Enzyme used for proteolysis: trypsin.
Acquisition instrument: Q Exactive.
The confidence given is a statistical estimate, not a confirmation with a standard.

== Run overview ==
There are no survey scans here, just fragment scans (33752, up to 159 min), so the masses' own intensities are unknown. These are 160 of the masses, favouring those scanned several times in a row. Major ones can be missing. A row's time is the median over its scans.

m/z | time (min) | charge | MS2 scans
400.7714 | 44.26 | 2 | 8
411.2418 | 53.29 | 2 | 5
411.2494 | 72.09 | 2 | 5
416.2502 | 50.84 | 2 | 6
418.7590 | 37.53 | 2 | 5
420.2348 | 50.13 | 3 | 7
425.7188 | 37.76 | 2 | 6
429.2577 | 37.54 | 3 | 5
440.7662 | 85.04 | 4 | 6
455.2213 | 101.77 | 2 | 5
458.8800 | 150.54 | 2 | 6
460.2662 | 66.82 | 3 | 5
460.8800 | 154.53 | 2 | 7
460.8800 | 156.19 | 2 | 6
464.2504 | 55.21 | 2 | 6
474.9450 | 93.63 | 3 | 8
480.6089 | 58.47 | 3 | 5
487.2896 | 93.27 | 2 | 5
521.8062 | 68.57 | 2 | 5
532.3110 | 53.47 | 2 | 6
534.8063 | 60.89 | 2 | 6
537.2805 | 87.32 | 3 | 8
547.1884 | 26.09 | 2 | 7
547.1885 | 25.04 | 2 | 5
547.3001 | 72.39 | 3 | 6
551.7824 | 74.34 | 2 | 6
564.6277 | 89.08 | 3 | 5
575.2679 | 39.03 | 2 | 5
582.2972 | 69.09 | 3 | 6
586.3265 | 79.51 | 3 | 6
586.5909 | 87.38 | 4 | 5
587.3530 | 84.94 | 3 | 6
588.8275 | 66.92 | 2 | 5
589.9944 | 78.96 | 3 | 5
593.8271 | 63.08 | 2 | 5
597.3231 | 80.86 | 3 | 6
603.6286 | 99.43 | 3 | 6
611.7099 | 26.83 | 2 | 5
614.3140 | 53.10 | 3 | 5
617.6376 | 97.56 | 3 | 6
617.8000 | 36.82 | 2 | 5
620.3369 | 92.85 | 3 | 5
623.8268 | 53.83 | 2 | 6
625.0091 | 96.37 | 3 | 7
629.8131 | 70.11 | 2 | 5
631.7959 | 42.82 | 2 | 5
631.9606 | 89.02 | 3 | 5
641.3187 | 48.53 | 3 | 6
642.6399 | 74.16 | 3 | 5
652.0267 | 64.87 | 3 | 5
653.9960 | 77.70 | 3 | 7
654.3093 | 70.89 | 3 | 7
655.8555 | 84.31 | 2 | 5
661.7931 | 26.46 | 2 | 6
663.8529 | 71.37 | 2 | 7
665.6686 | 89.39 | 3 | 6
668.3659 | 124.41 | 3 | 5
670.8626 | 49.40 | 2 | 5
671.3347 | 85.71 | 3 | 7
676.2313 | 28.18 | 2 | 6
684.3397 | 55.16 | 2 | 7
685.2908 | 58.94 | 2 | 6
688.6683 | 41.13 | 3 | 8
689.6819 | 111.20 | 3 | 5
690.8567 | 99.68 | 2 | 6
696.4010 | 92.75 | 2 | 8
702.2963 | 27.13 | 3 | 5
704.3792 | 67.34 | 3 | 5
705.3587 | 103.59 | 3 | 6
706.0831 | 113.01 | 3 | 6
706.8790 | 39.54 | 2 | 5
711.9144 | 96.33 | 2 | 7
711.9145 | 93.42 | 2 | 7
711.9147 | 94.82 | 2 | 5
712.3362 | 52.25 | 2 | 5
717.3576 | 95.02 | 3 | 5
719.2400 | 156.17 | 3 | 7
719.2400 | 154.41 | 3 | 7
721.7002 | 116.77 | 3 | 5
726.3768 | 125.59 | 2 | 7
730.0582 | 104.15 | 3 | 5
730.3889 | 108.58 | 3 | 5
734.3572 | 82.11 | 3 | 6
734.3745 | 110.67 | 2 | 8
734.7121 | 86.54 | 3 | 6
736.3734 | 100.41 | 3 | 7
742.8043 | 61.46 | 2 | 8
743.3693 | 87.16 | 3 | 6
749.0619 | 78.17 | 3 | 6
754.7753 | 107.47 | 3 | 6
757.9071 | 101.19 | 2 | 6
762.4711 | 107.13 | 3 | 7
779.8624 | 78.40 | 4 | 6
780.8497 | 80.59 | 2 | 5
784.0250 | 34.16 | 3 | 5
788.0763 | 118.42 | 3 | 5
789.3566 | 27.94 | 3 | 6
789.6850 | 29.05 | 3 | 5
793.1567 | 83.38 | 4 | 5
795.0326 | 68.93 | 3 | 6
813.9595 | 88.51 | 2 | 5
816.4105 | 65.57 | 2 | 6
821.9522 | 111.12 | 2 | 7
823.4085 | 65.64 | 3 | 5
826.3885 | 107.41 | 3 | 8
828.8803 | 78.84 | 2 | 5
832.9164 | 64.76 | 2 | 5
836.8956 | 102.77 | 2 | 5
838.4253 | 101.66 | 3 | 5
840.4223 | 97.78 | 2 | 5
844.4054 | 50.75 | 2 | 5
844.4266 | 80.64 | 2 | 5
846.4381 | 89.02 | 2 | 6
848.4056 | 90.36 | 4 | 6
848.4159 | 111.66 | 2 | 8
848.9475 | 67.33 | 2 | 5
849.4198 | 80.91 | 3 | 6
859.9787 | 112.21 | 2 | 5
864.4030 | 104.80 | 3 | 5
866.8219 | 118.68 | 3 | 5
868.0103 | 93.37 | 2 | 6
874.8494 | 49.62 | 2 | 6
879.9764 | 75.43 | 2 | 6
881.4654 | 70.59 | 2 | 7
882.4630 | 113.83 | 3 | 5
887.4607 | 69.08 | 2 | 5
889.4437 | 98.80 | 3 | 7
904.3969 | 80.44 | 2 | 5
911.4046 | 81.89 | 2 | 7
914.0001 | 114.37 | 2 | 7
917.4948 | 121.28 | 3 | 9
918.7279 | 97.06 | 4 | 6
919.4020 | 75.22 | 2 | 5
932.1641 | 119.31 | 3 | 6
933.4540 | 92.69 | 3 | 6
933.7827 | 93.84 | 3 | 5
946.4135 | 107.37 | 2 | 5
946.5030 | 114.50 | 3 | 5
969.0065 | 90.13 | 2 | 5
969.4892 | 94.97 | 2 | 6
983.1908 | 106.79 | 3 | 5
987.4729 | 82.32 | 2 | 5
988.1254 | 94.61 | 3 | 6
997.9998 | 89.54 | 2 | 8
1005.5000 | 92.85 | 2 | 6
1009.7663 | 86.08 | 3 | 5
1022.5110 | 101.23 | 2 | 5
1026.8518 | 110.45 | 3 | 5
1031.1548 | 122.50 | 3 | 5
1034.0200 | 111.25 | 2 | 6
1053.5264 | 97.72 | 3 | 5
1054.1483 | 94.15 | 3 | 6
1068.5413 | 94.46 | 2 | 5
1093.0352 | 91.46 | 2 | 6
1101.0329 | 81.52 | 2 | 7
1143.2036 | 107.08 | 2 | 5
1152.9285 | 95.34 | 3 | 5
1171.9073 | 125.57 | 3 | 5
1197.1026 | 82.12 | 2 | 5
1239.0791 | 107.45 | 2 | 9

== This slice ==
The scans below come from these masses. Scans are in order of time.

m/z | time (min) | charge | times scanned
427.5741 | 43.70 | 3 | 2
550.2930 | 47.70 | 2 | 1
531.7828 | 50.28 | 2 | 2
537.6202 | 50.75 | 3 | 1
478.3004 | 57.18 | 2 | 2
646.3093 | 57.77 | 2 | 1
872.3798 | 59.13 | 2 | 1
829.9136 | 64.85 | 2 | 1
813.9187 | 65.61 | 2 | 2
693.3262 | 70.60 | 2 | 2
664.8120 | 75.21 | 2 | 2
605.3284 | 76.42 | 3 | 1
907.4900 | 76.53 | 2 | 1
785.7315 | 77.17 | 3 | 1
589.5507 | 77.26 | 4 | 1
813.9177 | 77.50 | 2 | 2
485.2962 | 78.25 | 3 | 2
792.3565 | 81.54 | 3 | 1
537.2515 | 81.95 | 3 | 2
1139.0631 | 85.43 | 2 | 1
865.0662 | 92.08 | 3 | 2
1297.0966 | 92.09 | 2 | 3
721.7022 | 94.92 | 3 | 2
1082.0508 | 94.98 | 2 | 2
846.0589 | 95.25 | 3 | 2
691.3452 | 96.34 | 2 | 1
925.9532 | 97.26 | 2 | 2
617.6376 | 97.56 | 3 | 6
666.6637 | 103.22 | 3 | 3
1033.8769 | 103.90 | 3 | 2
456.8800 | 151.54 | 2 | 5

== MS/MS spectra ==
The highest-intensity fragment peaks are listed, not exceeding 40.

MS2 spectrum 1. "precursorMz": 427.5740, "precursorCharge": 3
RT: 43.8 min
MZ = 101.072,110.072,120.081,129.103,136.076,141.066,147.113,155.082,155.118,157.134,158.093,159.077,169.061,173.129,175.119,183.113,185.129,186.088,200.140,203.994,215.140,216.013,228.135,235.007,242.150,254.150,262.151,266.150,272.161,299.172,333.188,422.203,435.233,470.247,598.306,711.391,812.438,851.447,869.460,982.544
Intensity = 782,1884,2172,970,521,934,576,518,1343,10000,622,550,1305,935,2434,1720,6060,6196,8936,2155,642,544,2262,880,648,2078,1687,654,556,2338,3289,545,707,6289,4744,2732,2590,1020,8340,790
Assignments: 101.072 [Imm-Q]; 110.072 [Imm-H]; 141.066 [internal GT-H2O]; 157.134 [a2]; 158.093 [y1-NH3]; 159.077 [internal GT]; 175.119 [y1]; 185.129 [b2]; 186.088 [internal AN]; 200.140 [internal NL-CO]; 215.140 [internal TL]; 228.135 [internal NL]; 242.150 [internal LQ]; 254.150 [internal LGT-H2O]; 262.151 [y2]; 272.161 [internal LGT]; 299.172 [b3]; 333.188 [y3]; 435.233 [y8 2+]; 470.247 [y4]; 598.306 [y5]; 711.391 [y6]; 812.438 [y7]; 851.447 [y8-H2O]; 869.460 [y8]; 982.544 [y9]
Sequences that fit:
#1 IANLGTLQHASR [0.99]

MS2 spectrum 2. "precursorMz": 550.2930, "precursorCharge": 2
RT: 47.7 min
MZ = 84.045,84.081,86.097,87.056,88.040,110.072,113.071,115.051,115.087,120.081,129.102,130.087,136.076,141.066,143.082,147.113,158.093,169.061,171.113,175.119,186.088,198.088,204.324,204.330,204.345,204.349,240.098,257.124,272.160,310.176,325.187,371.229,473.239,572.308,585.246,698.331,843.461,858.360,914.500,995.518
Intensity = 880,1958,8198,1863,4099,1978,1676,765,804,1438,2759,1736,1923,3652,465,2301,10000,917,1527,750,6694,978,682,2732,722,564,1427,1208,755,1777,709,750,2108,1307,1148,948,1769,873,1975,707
Assignments: 84.081 [Imm-K-NH3]; 86.097 [Imm-L/I]; 87.056 [a1]; 115.087 [internal AA-CO]; 129.102 [y1-H2O]; 130.087 [y1-NH3]; 136.076 [Imm-Y]; 143.082 [internal AA]; 147.113 [y1]; 158.093 [a2]; 169.061 [b2-NH3]; 186.088 [b2]; 240.098 [b3-NH3]; 257.124 [b3]; 272.160 [internal GTI]; 310.176 [y2]; 371.229 [internal GTIV]; 473.239 [y3]; 572.308 [y4]; 843.461 [y7]; 914.500 [y8]
Sequences that fit:
#1 NAAGTIVYYK [0.99]

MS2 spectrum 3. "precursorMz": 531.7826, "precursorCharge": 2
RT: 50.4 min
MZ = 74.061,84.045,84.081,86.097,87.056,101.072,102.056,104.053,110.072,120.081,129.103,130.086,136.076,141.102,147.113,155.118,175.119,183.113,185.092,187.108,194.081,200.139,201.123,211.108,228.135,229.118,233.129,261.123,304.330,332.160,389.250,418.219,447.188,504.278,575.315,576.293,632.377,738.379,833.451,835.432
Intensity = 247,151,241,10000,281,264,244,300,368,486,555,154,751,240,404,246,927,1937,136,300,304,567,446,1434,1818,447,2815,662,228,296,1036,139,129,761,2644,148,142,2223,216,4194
Assignments: 74.061 [Imm-T]; 86.097 [Imm-L/I]; 87.056 [Imm-N]; 136.076 [Imm-Y]; 175.119 [y1]; 200.139 [a2]; 211.108 [b2-NH3]; 228.135 [b2]; 233.129 [internal PY-CO]; 261.123 [internal PY]; 332.160 [internal PYA]; 389.250 [y3]; 418.219 [y7 2+]; 447.188 [internal PYAD]; 504.278 [y4]; 575.315 [y5]; 738.379 [y6]; 835.432 [y7]
Sequences that fit:
#1 LNPYADTLR [0.99]

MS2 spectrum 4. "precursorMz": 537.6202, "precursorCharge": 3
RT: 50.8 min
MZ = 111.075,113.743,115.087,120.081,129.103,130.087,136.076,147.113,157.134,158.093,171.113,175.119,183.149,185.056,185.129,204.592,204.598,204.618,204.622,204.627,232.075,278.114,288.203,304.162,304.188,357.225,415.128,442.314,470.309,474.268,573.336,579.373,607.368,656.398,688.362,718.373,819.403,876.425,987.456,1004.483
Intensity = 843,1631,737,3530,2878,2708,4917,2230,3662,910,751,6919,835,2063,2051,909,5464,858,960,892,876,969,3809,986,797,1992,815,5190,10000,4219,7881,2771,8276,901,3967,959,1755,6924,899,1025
Assignments: 158.093 [y1-NH3]; 171.113 [internal GL]; 175.119 [y1]; 304.162 [y2]; 304.188 [b5 2+]; 357.225 [b3]; 442.314 [a4]; 470.309 [b4]; 474.268 [y4]; 573.336 [y5]; 579.373 [a5]; 607.368 [b5]; 688.362 [y6]; 819.403 [y7]; 876.425 [y8]; 987.456 [y9-NH3]; 1004.483 [y9]
Sequences that fit:
#1 RLSIHQGMDVGLER [0.99]

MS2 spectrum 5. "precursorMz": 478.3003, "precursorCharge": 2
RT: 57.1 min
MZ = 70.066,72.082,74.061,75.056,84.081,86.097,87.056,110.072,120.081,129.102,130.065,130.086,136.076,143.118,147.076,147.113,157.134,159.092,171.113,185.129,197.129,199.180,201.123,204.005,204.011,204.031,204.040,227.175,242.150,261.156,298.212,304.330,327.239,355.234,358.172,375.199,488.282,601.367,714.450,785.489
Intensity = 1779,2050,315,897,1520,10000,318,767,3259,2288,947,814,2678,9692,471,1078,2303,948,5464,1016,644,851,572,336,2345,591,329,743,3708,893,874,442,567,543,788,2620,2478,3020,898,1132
Assignments: 84.081 [Imm-K-NH3]; 86.097 [Imm-L/I]; 87.056 [Imm-N]; 129.102 [y1-H2O]; 130.086 [y1-NH3]; 143.118 [a2]; 147.113 [y1]; 157.134 [internal IA-CO]; 171.113 [b2]; 185.129 [internal IA]; 199.180 [internal II-CO]; 227.175 [internal II]; 242.150 [b3]; 261.156 [y2]; 298.212 [internal IAI]; 327.239 [a4]; 355.234 [b4]; 358.172 [y3-NH3]; 375.199 [y3]; 488.282 [y4]; 601.367 [y5]; 714.450 [y6]; 785.489 [y7]
Sequences that fit:
#1 GIAIIINNK [0.99]

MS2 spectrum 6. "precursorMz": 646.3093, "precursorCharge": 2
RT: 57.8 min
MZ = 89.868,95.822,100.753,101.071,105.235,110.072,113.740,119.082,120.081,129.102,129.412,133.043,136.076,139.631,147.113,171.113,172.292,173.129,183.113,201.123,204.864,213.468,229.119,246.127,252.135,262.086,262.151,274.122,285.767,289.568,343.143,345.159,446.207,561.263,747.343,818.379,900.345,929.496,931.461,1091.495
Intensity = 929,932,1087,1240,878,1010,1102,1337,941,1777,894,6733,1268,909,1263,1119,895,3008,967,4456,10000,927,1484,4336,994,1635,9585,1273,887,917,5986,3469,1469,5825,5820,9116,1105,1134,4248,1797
Assignments: 133.043 [Imm-C(cam)]; 173.129 [a2]; 183.113 [b2-H2O]; 201.123 [b2]; 246.127 [internal C[Carbamidomethyl]L-CO]; 262.086 [internal TC[Carbamidomethyl]]; 262.151 [y2]; 274.122 [internal C[Carbamidomethyl]L]; 343.143 [b3-H2O]; 345.159 [internal C[Carbamidomethyl]LA]; 446.207 [internal TC[Carbamidomethyl]LA]; 561.263 [y5]; 747.343 [y6]; 931.461 [y8]; 1091.495 [y9]
Sequences that fit:
#1 VTC[Carbamidomethyl]LAWSPDSR [0.99]

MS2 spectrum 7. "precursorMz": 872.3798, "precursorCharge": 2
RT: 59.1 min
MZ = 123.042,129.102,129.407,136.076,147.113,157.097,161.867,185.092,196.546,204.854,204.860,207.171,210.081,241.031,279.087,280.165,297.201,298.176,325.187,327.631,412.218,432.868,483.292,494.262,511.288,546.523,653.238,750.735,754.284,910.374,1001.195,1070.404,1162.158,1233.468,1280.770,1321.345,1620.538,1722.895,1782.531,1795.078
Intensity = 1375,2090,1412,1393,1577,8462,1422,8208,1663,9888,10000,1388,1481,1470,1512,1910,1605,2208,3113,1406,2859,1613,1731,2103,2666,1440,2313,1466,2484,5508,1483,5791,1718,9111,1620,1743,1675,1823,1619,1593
Assignments: 129.102 [y1-H2O]; 136.076 [Imm-Y]; 147.113 [y1]; 157.097 [a2]; 185.092 [b2]; 280.165 [b3-H2O]; 298.176 [b3]; 325.187 [internal PLN]; 412.218 [b4]; 483.292 [a5]; 494.262 [b5-NH3]; 511.288 [b5]; 653.238 [y5]; 754.284 [y6]; 910.374 [y8]; 1070.404 [y9]; 1233.468 [y10]
Sequences that fit:
#1 SPLNVYC[Carbamidomethyl]GVTC[Carbamidomethyl]DAC[Carbamidomethyl]K [0.99]

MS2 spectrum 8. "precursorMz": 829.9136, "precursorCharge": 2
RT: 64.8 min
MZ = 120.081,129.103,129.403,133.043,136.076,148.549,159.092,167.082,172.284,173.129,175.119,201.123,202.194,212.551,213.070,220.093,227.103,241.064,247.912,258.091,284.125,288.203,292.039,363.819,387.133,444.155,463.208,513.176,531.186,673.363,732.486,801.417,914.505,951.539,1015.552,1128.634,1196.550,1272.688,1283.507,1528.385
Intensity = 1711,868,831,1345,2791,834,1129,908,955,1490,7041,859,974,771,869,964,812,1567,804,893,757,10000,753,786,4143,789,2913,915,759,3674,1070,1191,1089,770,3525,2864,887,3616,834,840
Assignments: 133.043 [a1]; 173.129 [internal SL-CO]; 175.119 [y1]; 201.123 [internal SL]; 227.103 [internal PE]; 258.091 [b2]; 284.125 [internal PEG]; 288.203 [y2]; 387.133 [b3]; 444.155 [b4]; 513.176 [b5-H2O]; 531.186 [b5]; 673.363 [y6]; 801.417 [y7]; 914.505 [y8]; 1015.552 [y9]; 1128.634 [y10]; 1272.688 [y12]
Sequences that fit:
#1 C[Carbamidomethyl]PEGSLTLQGVNDIR [0.99]

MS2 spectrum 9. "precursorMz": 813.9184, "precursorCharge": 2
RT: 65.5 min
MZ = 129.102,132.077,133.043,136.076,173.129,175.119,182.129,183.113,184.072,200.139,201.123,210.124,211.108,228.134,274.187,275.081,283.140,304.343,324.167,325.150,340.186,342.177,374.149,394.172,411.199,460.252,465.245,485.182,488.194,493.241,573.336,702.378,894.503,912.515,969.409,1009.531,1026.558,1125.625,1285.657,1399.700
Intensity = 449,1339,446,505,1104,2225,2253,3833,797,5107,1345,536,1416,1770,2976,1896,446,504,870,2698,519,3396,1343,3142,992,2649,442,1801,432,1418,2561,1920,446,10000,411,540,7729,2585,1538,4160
Assignments: 133.043 [Imm-C(cam)]; 175.119 [y1]; 200.139 [a2]; 210.124 [b2-H2O]; 211.108 [b2-NH3]; 228.134 [b2]; 274.187 [y2]; 275.081 [internal NC[Carbamidomethyl]]; 324.167 [b3-H2O]; 325.150 [b3-NH3]; 340.186 [internal PIE]; 342.177 [b3]; 374.149 [internal VNC[Carbamidomethyl]]; 460.252 [y4]; 485.182 [b4-NH3]; 488.194 [internal NC[Carbamidomethyl]VN]; 573.336 [y5]; 702.378 [y6]; 894.503 [y8-H2O]; 912.515 [y8]; 1009.531 [y9-NH3]; 1026.558 [y9]; 1125.625 [y10]; 1285.657 [y11]; 1399.700 [y12]
Sequences that fit:
#1 QVNC[Carbamidomethyl]VNPIEIGEVR [0.99]

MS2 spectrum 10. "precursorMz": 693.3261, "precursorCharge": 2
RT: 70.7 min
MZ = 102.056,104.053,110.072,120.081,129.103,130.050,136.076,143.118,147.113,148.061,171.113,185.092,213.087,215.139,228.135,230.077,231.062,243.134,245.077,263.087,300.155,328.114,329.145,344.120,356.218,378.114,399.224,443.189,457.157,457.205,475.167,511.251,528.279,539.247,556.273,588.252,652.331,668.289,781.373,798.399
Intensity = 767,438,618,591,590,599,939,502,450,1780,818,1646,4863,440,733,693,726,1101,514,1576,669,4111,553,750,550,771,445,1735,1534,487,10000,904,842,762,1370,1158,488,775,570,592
Assignments: 102.056 [Imm-E]; 130.050 [y1-H2O]; 148.061 [y1]; 185.092 [internal PD-CO]; 213.087 [internal PD]; 215.139 [internal IE-CO]; 228.135 [b2]; 230.077 [internal ND]; 231.062 [internal DD]; 243.134 [internal IE]; 245.077 [y2-H2O]; 263.087 [y2]; 328.114 [internal PDD]; 329.145 [internal DNV]; 344.120 [internal NDN]; 356.218 [internal IEI]; 378.114 [y3]; 443.189 [internal NDNV]; 457.157 [y4-H2O]; 457.205 [b4]; 475.167 [y4]; 528.279 [a5]; 539.247 [b5-NH3]; 556.273 [b5]; 588.252 [y5]; 652.331 [b6-NH3]; 781.373 [b7-NH3]; 798.399 [b7]
Sequences that fit:
#1 INDNVIEIPDDE [0.99]

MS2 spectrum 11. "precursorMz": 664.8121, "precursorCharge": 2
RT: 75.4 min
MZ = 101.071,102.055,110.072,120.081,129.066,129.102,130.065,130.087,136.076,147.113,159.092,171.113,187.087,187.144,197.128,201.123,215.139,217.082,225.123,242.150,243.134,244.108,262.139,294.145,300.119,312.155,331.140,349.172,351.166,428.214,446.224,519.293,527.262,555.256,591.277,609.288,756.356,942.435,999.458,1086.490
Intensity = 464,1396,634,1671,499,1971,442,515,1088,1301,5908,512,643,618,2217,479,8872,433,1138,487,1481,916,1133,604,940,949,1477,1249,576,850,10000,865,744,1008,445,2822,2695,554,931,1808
Assignments: 102.055 [a1]; 120.081 [Imm-F]; 129.102 [y1-H2O]; 130.087 [y1-NH3]; 136.076 [Imm-Y]; 147.113 [y1]; 159.092 [Imm-W]; 201.123 [internal LS]; 215.139 [a2]; 225.123 [b2-H2O]; 243.134 [b2]; 244.108 [internal GW]; 262.139 [y2]; 300.119 [internal PSD]; 312.155 [b3-H2O]; 331.140 [internal SGW]; 349.172 [y3]; 428.214 [y4-H2O]; 446.224 [y4]; 555.256 [b5-H2O]; 591.277 [y5-H2O]; 609.288 [y5]; 756.356 [y6]; 942.435 [y7]; 999.458 [y8]; 1086.490 [y9]
Sequences that fit:
#1 ELSGWFYPSDK [0.99]

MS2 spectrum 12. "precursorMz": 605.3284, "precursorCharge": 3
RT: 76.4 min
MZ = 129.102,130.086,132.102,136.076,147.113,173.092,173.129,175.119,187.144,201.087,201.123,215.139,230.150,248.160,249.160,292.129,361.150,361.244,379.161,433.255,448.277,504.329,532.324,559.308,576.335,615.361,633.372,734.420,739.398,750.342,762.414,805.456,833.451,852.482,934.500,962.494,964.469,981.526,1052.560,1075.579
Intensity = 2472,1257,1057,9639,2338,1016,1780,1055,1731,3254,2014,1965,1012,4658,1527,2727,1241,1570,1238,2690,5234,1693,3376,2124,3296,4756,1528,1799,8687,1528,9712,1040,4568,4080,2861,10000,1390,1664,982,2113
Assignments: 129.102 [y1-H2O]; 130.086 [y1-NH3]; 136.076 [Imm-Y]; 147.113 [y1]; 173.092 [internal EA-CO]; 173.129 [internal VT-CO]; 187.144 [internal LT-CO]; 201.087 [internal EA]; 201.123 [internal VT]; 215.139 [internal LT]; 230.150 [y2-H2O]; 248.160 [y2]; 292.129 [internal YQ]; 361.150 [internal YQS-H2O]; 361.244 [y3]; 379.161 [internal YQS]; 433.255 [b3]; 448.277 [y4]; 504.329 [a4]; 532.324 [b4]; 559.308 [y5-NH3]; 576.335 [y5]; 615.361 [b5-H2O]; 633.372 [b5]; 734.420 [a6]; 739.398 [y6]; 762.414 [b6]; 805.456 [a7]; 833.451 [b7]; 852.482 [y7]; 934.500 [a8]; 962.494 [b8]; 981.526 [y8]; 1052.560 [y9]; 1075.579 [b9]
Sequences that fit:
#1 RLYVTEAELYQSLTK [0.99]

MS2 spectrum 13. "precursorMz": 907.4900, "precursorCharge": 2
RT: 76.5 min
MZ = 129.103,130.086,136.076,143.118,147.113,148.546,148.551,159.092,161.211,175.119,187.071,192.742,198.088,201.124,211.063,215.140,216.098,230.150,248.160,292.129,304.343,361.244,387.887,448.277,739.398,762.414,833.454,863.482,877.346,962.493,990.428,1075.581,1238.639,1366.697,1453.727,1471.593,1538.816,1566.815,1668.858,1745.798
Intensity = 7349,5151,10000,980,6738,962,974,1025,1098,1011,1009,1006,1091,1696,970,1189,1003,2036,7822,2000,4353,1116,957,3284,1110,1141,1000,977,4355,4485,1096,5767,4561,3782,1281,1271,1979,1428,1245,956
The same neutral mass as scan 12, in a different charge state and at about the same time. The peaks in common include that scan's b7, b8, b9, y1, y2, y3, y4 and y6.
Assignments: 129.103 [y1-H2O]; 130.086 [y1-NH3]; 136.076 [Imm-Y]; 147.113 [y1]; 198.088 [internal QS-H2O]; 201.124 [internal VT]; 215.140 [internal LT]; 216.098 [internal QS]; 230.150 [y2-H2O]; 248.160 [y2]; 292.129 [internal YQ]; 361.244 [y3]; 448.277 [y4]; 739.398 [y6]; 762.414 [b6]; 833.454 [b7]; 962.493 [b8]; 1075.581 [b9]; 1238.639 [b10]; 1366.697 [b11]; 1453.727 [b12]; 1538.816 [a13]; 1566.815 [b13]
Sequences that fit:
#1 RLYVTEAELYQSLTK [0.99]

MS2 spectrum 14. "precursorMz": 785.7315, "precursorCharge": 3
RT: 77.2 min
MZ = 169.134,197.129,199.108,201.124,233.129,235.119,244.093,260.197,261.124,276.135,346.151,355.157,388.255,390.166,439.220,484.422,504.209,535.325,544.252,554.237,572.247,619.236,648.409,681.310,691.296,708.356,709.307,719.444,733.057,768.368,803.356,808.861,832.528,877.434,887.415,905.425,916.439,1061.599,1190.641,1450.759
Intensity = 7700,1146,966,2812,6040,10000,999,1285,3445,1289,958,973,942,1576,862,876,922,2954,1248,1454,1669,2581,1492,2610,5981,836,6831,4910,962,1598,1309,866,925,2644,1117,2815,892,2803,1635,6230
Assignments: 169.134 [internal PV-CO]; 197.129 [internal PV]; 233.129 [internal PY-CO]; 235.119 [b2]; 244.093 [internal EN]; 260.197 [y2]; 261.124 [internal PY]; 276.135 [internal FQ]; 346.151 [b6-H2O 2+]; 355.157 [b6 2+]; 388.255 [y3]; 390.166 [internal PYE]; 504.209 [internal PYEN]; 535.325 [y4]; 544.252 [a5]; 554.237 [b5-H2O]; 572.247 [b5]; 619.236 [internal PYEND]; 648.409 [y5]; 681.310 [a6]; 691.296 [b6-H2O]; 709.307 [b6]; 719.444 [y6]; 832.528 [y7]; 877.434 [a8]; 887.415 [b8-H2O]; 905.425 [b8]; 1061.599 [y9]; 1190.641 [y10]; 1450.759 [y12]
Sequences that fit:
#1 HPSYSHPVPYENDIALFQLK [0.99]

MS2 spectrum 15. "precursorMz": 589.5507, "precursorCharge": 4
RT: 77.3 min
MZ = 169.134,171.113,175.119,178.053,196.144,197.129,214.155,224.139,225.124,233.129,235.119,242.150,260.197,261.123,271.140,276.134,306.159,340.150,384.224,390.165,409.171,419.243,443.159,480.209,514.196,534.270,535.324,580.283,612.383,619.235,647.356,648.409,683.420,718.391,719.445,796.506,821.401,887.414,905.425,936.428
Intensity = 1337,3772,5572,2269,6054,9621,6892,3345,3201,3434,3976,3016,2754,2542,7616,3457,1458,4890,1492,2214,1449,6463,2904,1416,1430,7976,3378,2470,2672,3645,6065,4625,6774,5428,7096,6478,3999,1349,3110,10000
The same neutral mass as scan 14, at another charge and at about the same time. Shared peaks include that scan's b2, b8, y2, y4, y5 and y6.
Assignments: 235.119 [b2]; 260.197 [y2]; 535.324 [y4]; 648.409 [y5]; 719.445 [y6]; 887.414 [b8-H2O]; 905.425 [b8]
Sequences that fit:
#1 HPSYSHPVPYENDIALFQLK [0.90]

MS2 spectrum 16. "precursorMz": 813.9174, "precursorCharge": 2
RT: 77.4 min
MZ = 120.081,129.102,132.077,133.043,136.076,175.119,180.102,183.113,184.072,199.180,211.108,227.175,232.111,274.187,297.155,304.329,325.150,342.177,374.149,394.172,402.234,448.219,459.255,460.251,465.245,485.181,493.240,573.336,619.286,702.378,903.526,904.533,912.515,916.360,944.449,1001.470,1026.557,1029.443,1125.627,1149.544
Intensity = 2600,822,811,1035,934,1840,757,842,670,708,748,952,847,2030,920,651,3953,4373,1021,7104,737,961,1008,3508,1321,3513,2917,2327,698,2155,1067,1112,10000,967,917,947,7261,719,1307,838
Same precursor as scan 9, but 12 min later. Recurring here: scan 9's y1, y2, y4, y5, y6, y8, y9 and y10.
Assignments: 133.043 [Imm-C(cam)]; 175.119 [y1]; 211.108 [b2-NH3]; 274.187 [y2]; 325.150 [b3-NH3]; 342.177 [b3]; 374.149 [internal VNC[Carbamidomethyl]]; 460.251 [y4]; 485.181 [b4-NH3]; 573.336 [y5]; 702.378 [y6]; 912.515 [y8]; 1026.557 [y9]; 1125.627 [y10]
Sequences that fit:
#1 QVNC[Carbamidomethyl]VNPIEIGEVR [0.99]

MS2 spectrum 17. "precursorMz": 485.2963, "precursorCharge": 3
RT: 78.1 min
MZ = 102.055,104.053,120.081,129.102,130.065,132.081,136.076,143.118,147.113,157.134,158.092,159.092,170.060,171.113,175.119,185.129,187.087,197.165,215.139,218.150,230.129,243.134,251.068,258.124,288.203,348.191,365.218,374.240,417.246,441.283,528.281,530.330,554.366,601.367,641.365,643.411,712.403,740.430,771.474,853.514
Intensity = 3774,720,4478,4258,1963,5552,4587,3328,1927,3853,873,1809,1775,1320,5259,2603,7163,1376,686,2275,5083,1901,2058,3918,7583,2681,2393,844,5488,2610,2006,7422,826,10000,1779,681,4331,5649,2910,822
Assignments: 102.055 [Imm-E]; 120.081 [b2-H2O 2+]; 143.118 [internal GL-CO]; 157.134 [internal AI-CO]; 158.092 [y1-NH3]; 171.113 [internal GL]; 175.119 [y1]; 185.129 [internal AI]; 215.139 [internal LE-CO]; 243.134 [internal LE]; 288.203 [y2]; 417.246 [y3]; 441.283 [b4]; 530.330 [y4]; 554.366 [b5]; 601.367 [y5]; 740.430 [b7]; 771.474 [y7]; 853.514 [b8]
Sequences that fit:
#1 KQAILEGLAIELR [0.99]

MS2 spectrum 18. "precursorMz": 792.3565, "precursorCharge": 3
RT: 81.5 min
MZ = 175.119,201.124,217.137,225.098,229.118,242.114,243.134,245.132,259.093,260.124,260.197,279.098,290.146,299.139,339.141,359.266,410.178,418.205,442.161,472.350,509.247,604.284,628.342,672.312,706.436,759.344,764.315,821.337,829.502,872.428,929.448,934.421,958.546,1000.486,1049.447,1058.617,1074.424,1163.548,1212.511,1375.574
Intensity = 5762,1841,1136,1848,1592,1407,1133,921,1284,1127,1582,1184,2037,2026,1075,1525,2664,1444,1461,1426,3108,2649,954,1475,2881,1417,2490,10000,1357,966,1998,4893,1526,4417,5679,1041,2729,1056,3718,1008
Assignments: 175.119 [y1]; 201.124 [internal SL]; 225.098 [b2]; 229.118 [internal DL]; 279.098 [internal YD]; 290.146 [y2]; 339.141 [b3]; 410.178 [b4]; 418.205 [y3]; 442.161 [internal YYD]; 509.247 [b5]; 604.284 [y4]; 672.312 [b6]; 759.344 [b7]; 764.315 [y5]; 821.337 [y6]; 872.428 [b8]; 929.448 [b9]; 934.421 [y7]; 1000.486 [b10]; 1049.447 [y8]; 1163.548 [b11]; 1212.511 [y9]; 1375.574 [y10]
Sequences that fit:
#1 SHNAVYSLGAYYDLGC[Carbamidomethyl]WQDR [0.99]

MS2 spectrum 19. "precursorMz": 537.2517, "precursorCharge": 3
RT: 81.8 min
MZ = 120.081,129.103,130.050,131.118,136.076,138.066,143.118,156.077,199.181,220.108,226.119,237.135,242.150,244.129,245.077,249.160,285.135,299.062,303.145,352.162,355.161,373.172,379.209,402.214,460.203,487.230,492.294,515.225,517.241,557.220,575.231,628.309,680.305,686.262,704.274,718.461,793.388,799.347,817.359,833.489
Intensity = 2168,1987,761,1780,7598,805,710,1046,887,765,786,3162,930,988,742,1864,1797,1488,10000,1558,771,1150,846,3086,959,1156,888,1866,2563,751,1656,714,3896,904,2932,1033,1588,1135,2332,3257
Assignments: 120.081 [Imm-F]; 136.076 [Imm-Y]; 226.119 [b2-H2O]; 237.135 [internal VH]; 244.129 [b2]; 245.077 [internal DE]; 285.135 [y2-H2O]; 303.145 [y2]; 352.162 [internal DVH]; 355.161 [b3-H2O]; 373.172 [b3]; 402.214 [y3]; 460.203 [b4]; 515.225 [internal YDVH]; 517.241 [y4]; 557.220 [b5-H2O]; 575.231 [b5]; 680.305 [y5]; 686.262 [b6-H2O]; 704.274 [b6]; 793.388 [y6]; 799.347 [b7-H2O]; 817.359 [b7]
Sequences that fit:
#1 DKESDELLYDVHF [0.99]

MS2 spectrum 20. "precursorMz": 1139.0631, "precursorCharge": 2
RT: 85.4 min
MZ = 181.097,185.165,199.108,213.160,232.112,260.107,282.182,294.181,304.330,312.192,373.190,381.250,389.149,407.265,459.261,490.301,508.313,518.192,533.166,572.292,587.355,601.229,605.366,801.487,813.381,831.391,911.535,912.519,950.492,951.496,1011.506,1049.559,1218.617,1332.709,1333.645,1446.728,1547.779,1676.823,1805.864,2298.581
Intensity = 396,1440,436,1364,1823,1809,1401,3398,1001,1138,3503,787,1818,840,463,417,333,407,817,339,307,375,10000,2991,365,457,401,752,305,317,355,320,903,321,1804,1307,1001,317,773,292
Assignments: 813.381 [y7-H2O]; 831.391 [y7]; 1446.728 [b12]; 1676.823 [y14]; 1805.864 [b15]
Sequences that fit:
#1 MREALRSQVVEM[Oxidation]EVMAPER [0.20]
#2 M[Oxidation]REALRSQVVEMEVMAPER [0.20]
The fragments leave the site open.

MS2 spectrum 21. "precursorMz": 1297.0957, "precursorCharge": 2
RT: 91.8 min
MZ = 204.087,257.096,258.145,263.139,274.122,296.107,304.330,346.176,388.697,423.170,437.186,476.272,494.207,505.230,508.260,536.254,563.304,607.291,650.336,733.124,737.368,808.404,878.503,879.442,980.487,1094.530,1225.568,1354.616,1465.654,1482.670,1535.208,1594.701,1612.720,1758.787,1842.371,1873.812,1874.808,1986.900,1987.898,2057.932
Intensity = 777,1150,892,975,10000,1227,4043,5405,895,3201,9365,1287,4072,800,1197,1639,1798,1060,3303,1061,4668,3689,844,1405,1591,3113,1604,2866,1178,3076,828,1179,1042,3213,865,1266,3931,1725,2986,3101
Assignments: 258.145 [y2-H2O]; 263.139 [internal YV]; 274.122 [b2]; 423.170 [internal C[Carbamidomethyl]YV]; 437.186 [b3]; 476.272 [y4]; 494.207 [internal C[Carbamidomethyl]YVA]; 505.230 [internal LDFE]; 508.260 [a4]; 536.254 [b4]; 563.304 [y5]; 607.291 [b5]; 650.336 [y6]; 737.368 [y7]; 808.404 [y8]; 879.442 [y9]; 980.487 [y10]; 1094.530 [y11]; 1225.568 [y12]; 1354.616 [y13]; 1465.654 [y14-NH3]; 1482.670 [y14]; 1594.701 [y15-NH3]; 1758.787 [y16]; 1873.812 [y17]; 1986.900 [y18]; 1987.898 [y18 isotope]; 2057.932 [y19]
Sequences that fit:
#1 LC[Carbamidomethyl]YVALDFEQEMNTAASSSSLEK [0.99]

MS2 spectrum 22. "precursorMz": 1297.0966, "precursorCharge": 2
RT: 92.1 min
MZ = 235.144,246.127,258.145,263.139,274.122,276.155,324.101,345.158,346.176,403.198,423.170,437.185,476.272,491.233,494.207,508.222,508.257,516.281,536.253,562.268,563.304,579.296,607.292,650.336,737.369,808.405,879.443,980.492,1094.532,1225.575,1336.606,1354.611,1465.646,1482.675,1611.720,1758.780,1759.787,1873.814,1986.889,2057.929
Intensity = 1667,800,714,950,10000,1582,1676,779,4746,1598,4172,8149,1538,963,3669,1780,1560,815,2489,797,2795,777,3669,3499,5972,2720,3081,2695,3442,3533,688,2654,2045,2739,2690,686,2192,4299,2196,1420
Same precursor as scan 21 and at about the same time. The peaks in common include scan 21's y11, y12, y13, y14, y16, y17, y18 and y19.
Assignments: 235.144 [internal YV-CO]; 246.127 [a2]; 258.145 [y2-H2O]; 263.139 [internal YV]; 274.122 [b2]; 276.155 [y2]; 324.101 [internal C[Carbamidomethyl]Y]; 423.170 [internal C[Carbamidomethyl]YV]; 437.185 [b3]; 476.272 [y4]; 494.207 [internal C[Carbamidomethyl]YVA]; 508.257 [a4]; 536.253 [b4]; 563.304 [y5]; 579.296 [a5]; 607.292 [b5]; 650.336 [y6]; 737.369 [y7]; 808.405 [y8]; 879.443 [y9]; 980.492 [y10]; 1094.532 [y11]; 1225.575 [y12]; 1336.606 [y13-H2O]; 1354.611 [y13]; 1465.646 [y14-NH3]; 1482.675 [y14]; 1611.720 [y15]; 1758.780 [y16]; 1873.814 [y17]; 1986.889 [y18]; 2057.929 [y19]
Sequences that fit:
#1 LC[Carbamidomethyl]YVALDFEQEMNTAASSSSLEK [0.99]

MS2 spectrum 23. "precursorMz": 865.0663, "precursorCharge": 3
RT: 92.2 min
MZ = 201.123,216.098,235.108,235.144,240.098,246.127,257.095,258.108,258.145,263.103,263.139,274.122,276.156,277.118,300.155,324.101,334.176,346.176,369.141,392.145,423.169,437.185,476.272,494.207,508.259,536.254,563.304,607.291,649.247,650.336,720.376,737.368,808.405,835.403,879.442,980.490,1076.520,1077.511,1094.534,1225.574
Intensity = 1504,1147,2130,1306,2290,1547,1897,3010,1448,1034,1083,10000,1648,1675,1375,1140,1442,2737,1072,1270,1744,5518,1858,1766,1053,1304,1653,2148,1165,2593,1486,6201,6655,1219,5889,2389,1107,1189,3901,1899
Same neutral mass as scan 21, at another charge and at about the same time. Shared peaks include that scan's y5, y6, y7, y8, y9, y10, y11 and y12.
Assignments: 201.123 [internal SL]; 216.098 [internal NT]; 235.108 [internal DF-CO]; 235.144 [internal YV-CO]; 240.098 [internal EQ-H2O]; 246.127 [a2]; 258.108 [internal EQ]; 258.145 [y2-H2O]; 263.103 [internal DF]; 263.139 [internal YV]; 274.122 [b2]; 276.156 [y2]; 277.118 [internal FE]; 300.155 [internal ALD]; 324.101 [internal C[Carbamidomethyl]Y]; 334.176 [internal YVA]; 392.145 [internal DFE]; 423.169 [internal C[Carbamidomethyl]YV]; 437.185 [b3]; 476.272 [y4]; 494.207 [internal C[Carbamidomethyl]YVA]; 508.259 [a4]; 536.254 [b4]; 563.304 [y5]; 607.291 [b5]; 650.336 [y6]; 720.376 [b6]; 737.368 [y7]; 808.405 [y8]; 835.403 [b7]; 879.442 [y9]; 980.490 [y10]; 1076.520 [y11-H2O]; 1077.511 [y11-NH3]; 1094.534 [y11]; 1225.574 [y12]
Sequences that fit:
#1 LC[Carbamidomethyl]YVALDFEQEMNTAASSSSLEK [0.99]

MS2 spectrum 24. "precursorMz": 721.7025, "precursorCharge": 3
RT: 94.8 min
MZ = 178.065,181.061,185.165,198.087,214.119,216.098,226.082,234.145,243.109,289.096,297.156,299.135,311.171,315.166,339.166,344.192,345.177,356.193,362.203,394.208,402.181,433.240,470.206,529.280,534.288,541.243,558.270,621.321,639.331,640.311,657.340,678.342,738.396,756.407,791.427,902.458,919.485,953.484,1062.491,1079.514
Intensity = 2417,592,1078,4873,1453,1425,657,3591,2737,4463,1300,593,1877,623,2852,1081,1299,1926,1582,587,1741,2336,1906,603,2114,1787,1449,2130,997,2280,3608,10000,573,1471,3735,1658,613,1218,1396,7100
Assignments: 198.087 [internal NT-H2O]; 214.119 [internal VN]; 216.098 [internal NT]; 226.082 [b2-NH3]; 234.145 [y2]; 243.109 [b2]; 289.096 [internal C[Carbamidomethyl]Q]; 297.156 [internal VNT-H2O]; 315.166 [internal VNT]; 339.166 [b3-NH3]; 344.192 [y3-H2O]; 345.177 [y3-NH3]; 356.193 [b3]; 362.203 [y3]; 402.181 [internal IC[Carbamidomethyl]Q]; 433.240 [y4]; 470.206 [b4-NH3]; 534.288 [y5]; 541.243 [b5-NH3]; 558.270 [b5]; 621.321 [y6]; 639.331 [b6-H2O]; 640.311 [b6-NH3]; 657.340 [b6]; 678.342 [y7]; 738.396 [b7-H2O]; 756.407 [b7]; 791.427 [y8]; 902.458 [y9-NH3]; 919.485 [y9]; 953.484 [b9-H2O]; 1062.491 [y10-NH3]; 1079.514 [y10]
Sequences that fit:
#1 QNIMAVVNTIC[Carbamidomethyl]QLGSTAQSK [0.99]

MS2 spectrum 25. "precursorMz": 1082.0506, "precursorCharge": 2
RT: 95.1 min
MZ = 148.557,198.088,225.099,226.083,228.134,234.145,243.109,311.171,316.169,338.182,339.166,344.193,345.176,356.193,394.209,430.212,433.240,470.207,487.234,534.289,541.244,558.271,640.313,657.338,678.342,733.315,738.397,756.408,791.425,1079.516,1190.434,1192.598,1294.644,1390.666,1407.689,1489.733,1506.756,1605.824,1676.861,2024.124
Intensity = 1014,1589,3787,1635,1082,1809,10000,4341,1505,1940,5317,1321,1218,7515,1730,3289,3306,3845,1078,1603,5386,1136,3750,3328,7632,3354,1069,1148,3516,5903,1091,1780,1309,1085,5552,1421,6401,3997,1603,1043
The same neutral mass as scan 24, at another charge and at about the same time. The peaks in common include scan 24's b6, b7, y2, y4, y5, y7, y8 and y10.
Assignments: 225.099 [b2-H2O]; 226.083 [b2-NH3]; 228.134 [internal NI]; 234.145 [y2]; 243.109 [b2]; 316.169 [internal IMA]; 338.182 [b3-H2O]; 339.166 [b3-NH3]; 344.193 [y3-H2O]; 345.176 [y3-NH3]; 356.193 [b3]; 430.212 [internal NIMA]; 433.240 [y4]; 470.207 [b4-NH3]; 487.234 [b4]; 534.289 [y5]; 541.244 [b5-NH3]; 558.271 [b5]; 640.313 [b6-NH3]; 657.338 [b6]; 678.342 [y7]; 738.397 [b7-H2O]; 756.408 [b7]; 791.425 [y8]; 1079.516 [y10]; 1192.598 [y11]; 1390.666 [y13-NH3]; 1407.689 [y13]; 1489.733 [y14-NH3]; 1506.756 [y14]; 1605.824 [y15]; 1676.861 [y16]
Sequences that fit:
#1 QNIMAVVNTIC[Carbamidomethyl]QLGSTAQSK [0.99]

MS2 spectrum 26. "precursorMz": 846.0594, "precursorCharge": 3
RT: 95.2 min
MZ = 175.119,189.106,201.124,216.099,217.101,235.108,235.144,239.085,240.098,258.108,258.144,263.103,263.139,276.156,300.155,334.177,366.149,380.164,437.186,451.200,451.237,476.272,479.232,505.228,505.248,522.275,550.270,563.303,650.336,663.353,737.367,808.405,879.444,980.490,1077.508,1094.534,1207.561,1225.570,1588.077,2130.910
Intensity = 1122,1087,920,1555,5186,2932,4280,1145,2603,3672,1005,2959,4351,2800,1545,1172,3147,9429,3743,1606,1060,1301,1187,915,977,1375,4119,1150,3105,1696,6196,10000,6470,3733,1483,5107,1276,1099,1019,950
Against scan 21, the neutral mass is about 57.02 Da lighter. Shared peaks include scan 21's y5, y6, y7, y8, y9, y10, y11 and y12. Shifted by that mass: that scan's b2 to 217.101, b3 to 380.164, b4 to 479.232, b5 to 550.270.
Assignments: 189.106 [a2]; 201.124 [internal SL]; 216.099 [internal NT]; 217.101 [b2]; 235.108 [internal DF-CO]; 235.144 [internal YV-CO]; 240.098 [internal EQ-H2O]; 258.108 [internal EQ]; 258.144 [y2-H2O]; 263.103 [internal DF]; 263.139 [internal YV]; 276.156 [y2]; 300.155 [internal ALD]; 334.177 [internal YVA]; 366.149 [internal CYV]; 380.164 [b3]; 437.186 [internal CYVA]; 451.237 [a4]; 476.272 [y4]; 479.232 [b4]; 505.228 [internal LDFE]; 522.275 [a5]; 550.270 [b5]; 563.303 [y5]; 650.336 [y6]; 663.353 [b6]; 737.367 [y7]; 808.405 [y8]; 879.444 [y9]; 980.490 [y10]; 1077.508 [y11-NH3]; 1094.534 [y11]; 1207.561 [y12-H2O]; 1225.570 [y12]; 2130.910 [b20-NH3]
Sequences that fit:
#1 LCYVALDFEQEMNTAASSSSLEK [0.99]

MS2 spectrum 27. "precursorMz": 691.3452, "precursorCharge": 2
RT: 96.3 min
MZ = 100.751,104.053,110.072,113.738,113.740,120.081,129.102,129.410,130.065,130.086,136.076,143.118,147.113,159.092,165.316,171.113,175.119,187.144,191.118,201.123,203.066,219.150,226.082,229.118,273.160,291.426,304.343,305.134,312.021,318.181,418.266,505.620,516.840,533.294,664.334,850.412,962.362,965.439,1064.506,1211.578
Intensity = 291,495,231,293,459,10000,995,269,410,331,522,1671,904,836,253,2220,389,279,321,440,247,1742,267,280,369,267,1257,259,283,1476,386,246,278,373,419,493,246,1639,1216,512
Assignments: 104.053 [Imm-M]; 120.081 [Imm-F]; 129.102 [y1-H2O]; 130.086 [y1-NH3]; 143.118 [a2]; 147.113 [y1]; 159.092 [Imm-W]; 171.113 [b2]; 203.066 [internal N[Deamidated]S]; 318.181 [b3]; 418.266 [y4]; 533.294 [y5]; 664.334 [y6]; 850.412 [y7]; 965.439 [y8]; 1064.506 [y9]; 1211.578 [y10]
Sequences that fit:
#1 VAFVDWMN[Deamidated]SALK [0.98]

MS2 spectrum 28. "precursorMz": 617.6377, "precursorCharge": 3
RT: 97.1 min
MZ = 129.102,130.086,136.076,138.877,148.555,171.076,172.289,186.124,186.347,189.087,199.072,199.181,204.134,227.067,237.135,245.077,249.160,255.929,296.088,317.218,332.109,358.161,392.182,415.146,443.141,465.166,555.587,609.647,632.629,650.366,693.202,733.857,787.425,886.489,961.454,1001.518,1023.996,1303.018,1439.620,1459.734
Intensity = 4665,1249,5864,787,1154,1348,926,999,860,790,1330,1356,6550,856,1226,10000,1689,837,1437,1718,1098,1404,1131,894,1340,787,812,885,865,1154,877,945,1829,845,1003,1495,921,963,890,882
Assignments: 129.102 [y1-H2O]; 130.086 [y1-NH3]; 136.076 [Imm-Y]; 186.124 [y2-H2O]; 189.087 [a2]; 199.072 [b2-H2O]; 204.134 [y2]; 317.218 [y3]; 332.109 [b3]; 358.161 [internal DEL]; 392.182 [internal LYD]; 443.141 [b4-H2O]; 650.366 [y5]; 787.425 [y6]; 886.489 [y7]; 1001.518 [y8]
Sequences that fit:
#1 ESDELLYDVHFWIGK [0.99]

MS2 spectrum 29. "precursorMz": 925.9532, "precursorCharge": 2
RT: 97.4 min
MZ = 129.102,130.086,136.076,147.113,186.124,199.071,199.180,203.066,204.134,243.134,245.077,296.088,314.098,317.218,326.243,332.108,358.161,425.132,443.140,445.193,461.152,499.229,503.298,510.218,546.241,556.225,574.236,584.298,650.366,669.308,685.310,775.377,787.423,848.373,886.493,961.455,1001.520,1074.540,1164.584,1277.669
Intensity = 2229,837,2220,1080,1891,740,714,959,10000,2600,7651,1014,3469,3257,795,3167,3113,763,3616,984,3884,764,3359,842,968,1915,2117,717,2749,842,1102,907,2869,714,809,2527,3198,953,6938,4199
The same neutral mass as scan 28, at another charge and at about the same time. The peaks in common include that scan's b3, y2, y3, y5, y6, y7 and y8.
Assignments: 129.102 [y1-H2O]; 130.086 [y1-NH3]; 136.076 [Imm-Y]; 147.113 [y1]; 186.124 [y2-H2O]; 199.071 [b2-H2O]; 203.066 [internal SD]; 204.134 [y2]; 243.134 [internal EL]; 245.077 [internal DE]; 314.098 [b3-H2O]; 317.218 [y3]; 332.108 [b3]; 358.161 [internal DEL]; 443.140 [b4-H2O]; 445.193 [internal SDEL]; 461.152 [b4]; 499.229 [internal DVHF]; 503.298 [y4]; 546.241 [a5]; 556.225 [b5-H2O]; 574.236 [b5]; 584.298 [internal HFWI]; 650.366 [y5]; 669.308 [b6-H2O]; 787.423 [y6]; 886.493 [y7]; 1001.520 [y8]; 1164.584 [y9]; 1277.669 [y10]
Sequences that fit:
#1 ESDELLYDVHFWIGK [0.99]

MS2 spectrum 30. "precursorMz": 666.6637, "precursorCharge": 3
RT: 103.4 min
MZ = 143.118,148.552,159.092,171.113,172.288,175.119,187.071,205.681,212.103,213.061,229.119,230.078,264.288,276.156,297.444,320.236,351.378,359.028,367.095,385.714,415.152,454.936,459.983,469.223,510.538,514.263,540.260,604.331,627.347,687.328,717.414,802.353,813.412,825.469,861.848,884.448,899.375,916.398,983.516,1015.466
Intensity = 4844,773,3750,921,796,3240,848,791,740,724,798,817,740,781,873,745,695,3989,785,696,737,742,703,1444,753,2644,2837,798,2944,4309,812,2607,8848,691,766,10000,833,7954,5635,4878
Assignments: 143.118 [internal AV-CO]; 171.113 [internal AV]; 175.119 [y1]; 187.071 [internal AD]; 229.119 [internal DL]; 230.078 [internal ND]; 469.223 [y3]; 514.263 [b4]; 540.260 [y4]; 627.347 [b5]; 687.328 [y5]; 802.353 [y6]; 813.412 [b7]; 884.448 [b8]; 899.375 [y7-NH3]; 916.398 [y7]; 983.516 [b9]; 1015.466 [y8]
Sequences that fit:
#1 RLEDLADAVVNDFAYMR [0.99]

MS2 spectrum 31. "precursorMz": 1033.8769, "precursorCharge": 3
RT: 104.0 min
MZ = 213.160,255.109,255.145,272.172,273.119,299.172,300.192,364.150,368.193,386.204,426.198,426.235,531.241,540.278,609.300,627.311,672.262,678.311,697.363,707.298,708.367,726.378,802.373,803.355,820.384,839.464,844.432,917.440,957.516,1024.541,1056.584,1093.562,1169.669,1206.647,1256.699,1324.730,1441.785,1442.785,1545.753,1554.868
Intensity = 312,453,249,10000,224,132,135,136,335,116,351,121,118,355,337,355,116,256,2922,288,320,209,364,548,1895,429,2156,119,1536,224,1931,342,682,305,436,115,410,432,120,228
Assignments: 213.160 [internal VI]; 255.109 [internal ANS-H2O]; 255.145 [y2-NH3]; 272.172 [y2]; 273.119 [internal ANS]; 299.172 [internal IGQ]; 300.192 [internal SVI]; 364.150 [internal FTD]; 386.204 [internal IGQS]; 426.198 [internal PVND]; 426.235 [internal PLSGA]; 540.278 [internal PLSGAN]; 697.363 [y6]; 707.298 [b7]; 802.373 [b8-H2O]; 803.355 [b8-NH3]; 820.384 [b8]; 844.432 [y7]; 917.440 [b9]; 957.516 [y8]; 1056.584 [y9]; 1169.669 [y10]; 1256.699 [y11]; 1441.785 [y13]; 1442.785 [y13 isotope]; 1545.753 [b16]; 1554.868 [y14]
Sequences that fit:
#1 AAFTDSNLPLSGANSVIGQSIVLFPVNDPR [0.90]

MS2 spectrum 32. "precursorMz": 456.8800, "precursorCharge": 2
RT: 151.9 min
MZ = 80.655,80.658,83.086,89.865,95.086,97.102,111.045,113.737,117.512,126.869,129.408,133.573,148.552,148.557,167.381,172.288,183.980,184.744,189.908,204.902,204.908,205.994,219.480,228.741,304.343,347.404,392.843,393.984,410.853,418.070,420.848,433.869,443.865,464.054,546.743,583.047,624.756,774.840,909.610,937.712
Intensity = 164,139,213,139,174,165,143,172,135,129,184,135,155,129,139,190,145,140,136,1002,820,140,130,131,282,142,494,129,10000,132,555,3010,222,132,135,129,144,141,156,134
Assignments: nothing assigned
Sequences that fit: unidentified

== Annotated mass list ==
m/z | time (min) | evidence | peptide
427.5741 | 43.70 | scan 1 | IANLGTLQHASR
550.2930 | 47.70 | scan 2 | NAAGTIVYYK
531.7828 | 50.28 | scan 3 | LNPYADTLR
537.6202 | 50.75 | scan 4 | RLSIHQGMDVGLER
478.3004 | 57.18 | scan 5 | GIAIIINNK
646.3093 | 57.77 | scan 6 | VTC[Carbamidomethyl]LAWSPDSR
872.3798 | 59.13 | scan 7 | SPLNVYC[Carbamidomethyl]GVTC[Carbamidomethyl]DAC[Carbamidomethyl]K
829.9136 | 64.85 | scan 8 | C[Carbamidomethyl]PEGSLTLQGVNDIR
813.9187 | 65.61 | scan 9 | QVNC[Carbamidomethyl]VNPIEIGEVR
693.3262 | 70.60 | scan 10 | INDNVIEIPDDE
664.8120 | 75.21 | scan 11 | ELSGWFYPSDK
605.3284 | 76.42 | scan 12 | RLYVTEAELYQSLTK
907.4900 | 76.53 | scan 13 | RLYVTEAELYQSLTK
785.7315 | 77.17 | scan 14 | HPSYSHPVPYENDIALFQLK
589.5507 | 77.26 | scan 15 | HPSYSHPVPYENDIALFQLK
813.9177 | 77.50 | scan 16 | QVNC[Carbamidomethyl]VNPIEIGEVR
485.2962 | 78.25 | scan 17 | KQAILEGLAIELR
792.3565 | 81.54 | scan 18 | SHNAVYSLGAYYDLGC[Carbamidomethyl]WQDR
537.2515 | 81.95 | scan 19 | DKESDELLYDVHF
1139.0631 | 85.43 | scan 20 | MREALRSQVVEM[Oxidation]EVMAPER (only a guess)
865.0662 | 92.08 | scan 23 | LC[Carbamidomethyl]YVALDFEQEMNTAASSSSLEK
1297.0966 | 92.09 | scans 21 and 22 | LC[Carbamidomethyl]YVALDFEQEMNTAASSSSLEK
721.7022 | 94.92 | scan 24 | QNIMAVVNTIC[Carbamidomethyl]QLGSTAQSK
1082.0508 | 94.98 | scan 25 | QNIMAVVNTIC[Carbamidomethyl]QLGSTAQSK
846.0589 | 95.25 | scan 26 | LCYVALDFEQEMNTAASSSSLEK
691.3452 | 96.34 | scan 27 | VAFVDWMN[Deamidated]SALK
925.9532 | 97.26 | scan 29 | ESDELLYDVHFWIGK
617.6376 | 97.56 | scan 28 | ESDELLYDVHFWIGK
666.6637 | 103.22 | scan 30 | RLEDLADAVVNDFAYMR
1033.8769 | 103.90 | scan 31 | AAFTDSNLPLSGANSVIGQSIVLFPVNDPR
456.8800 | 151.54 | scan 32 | unlabelled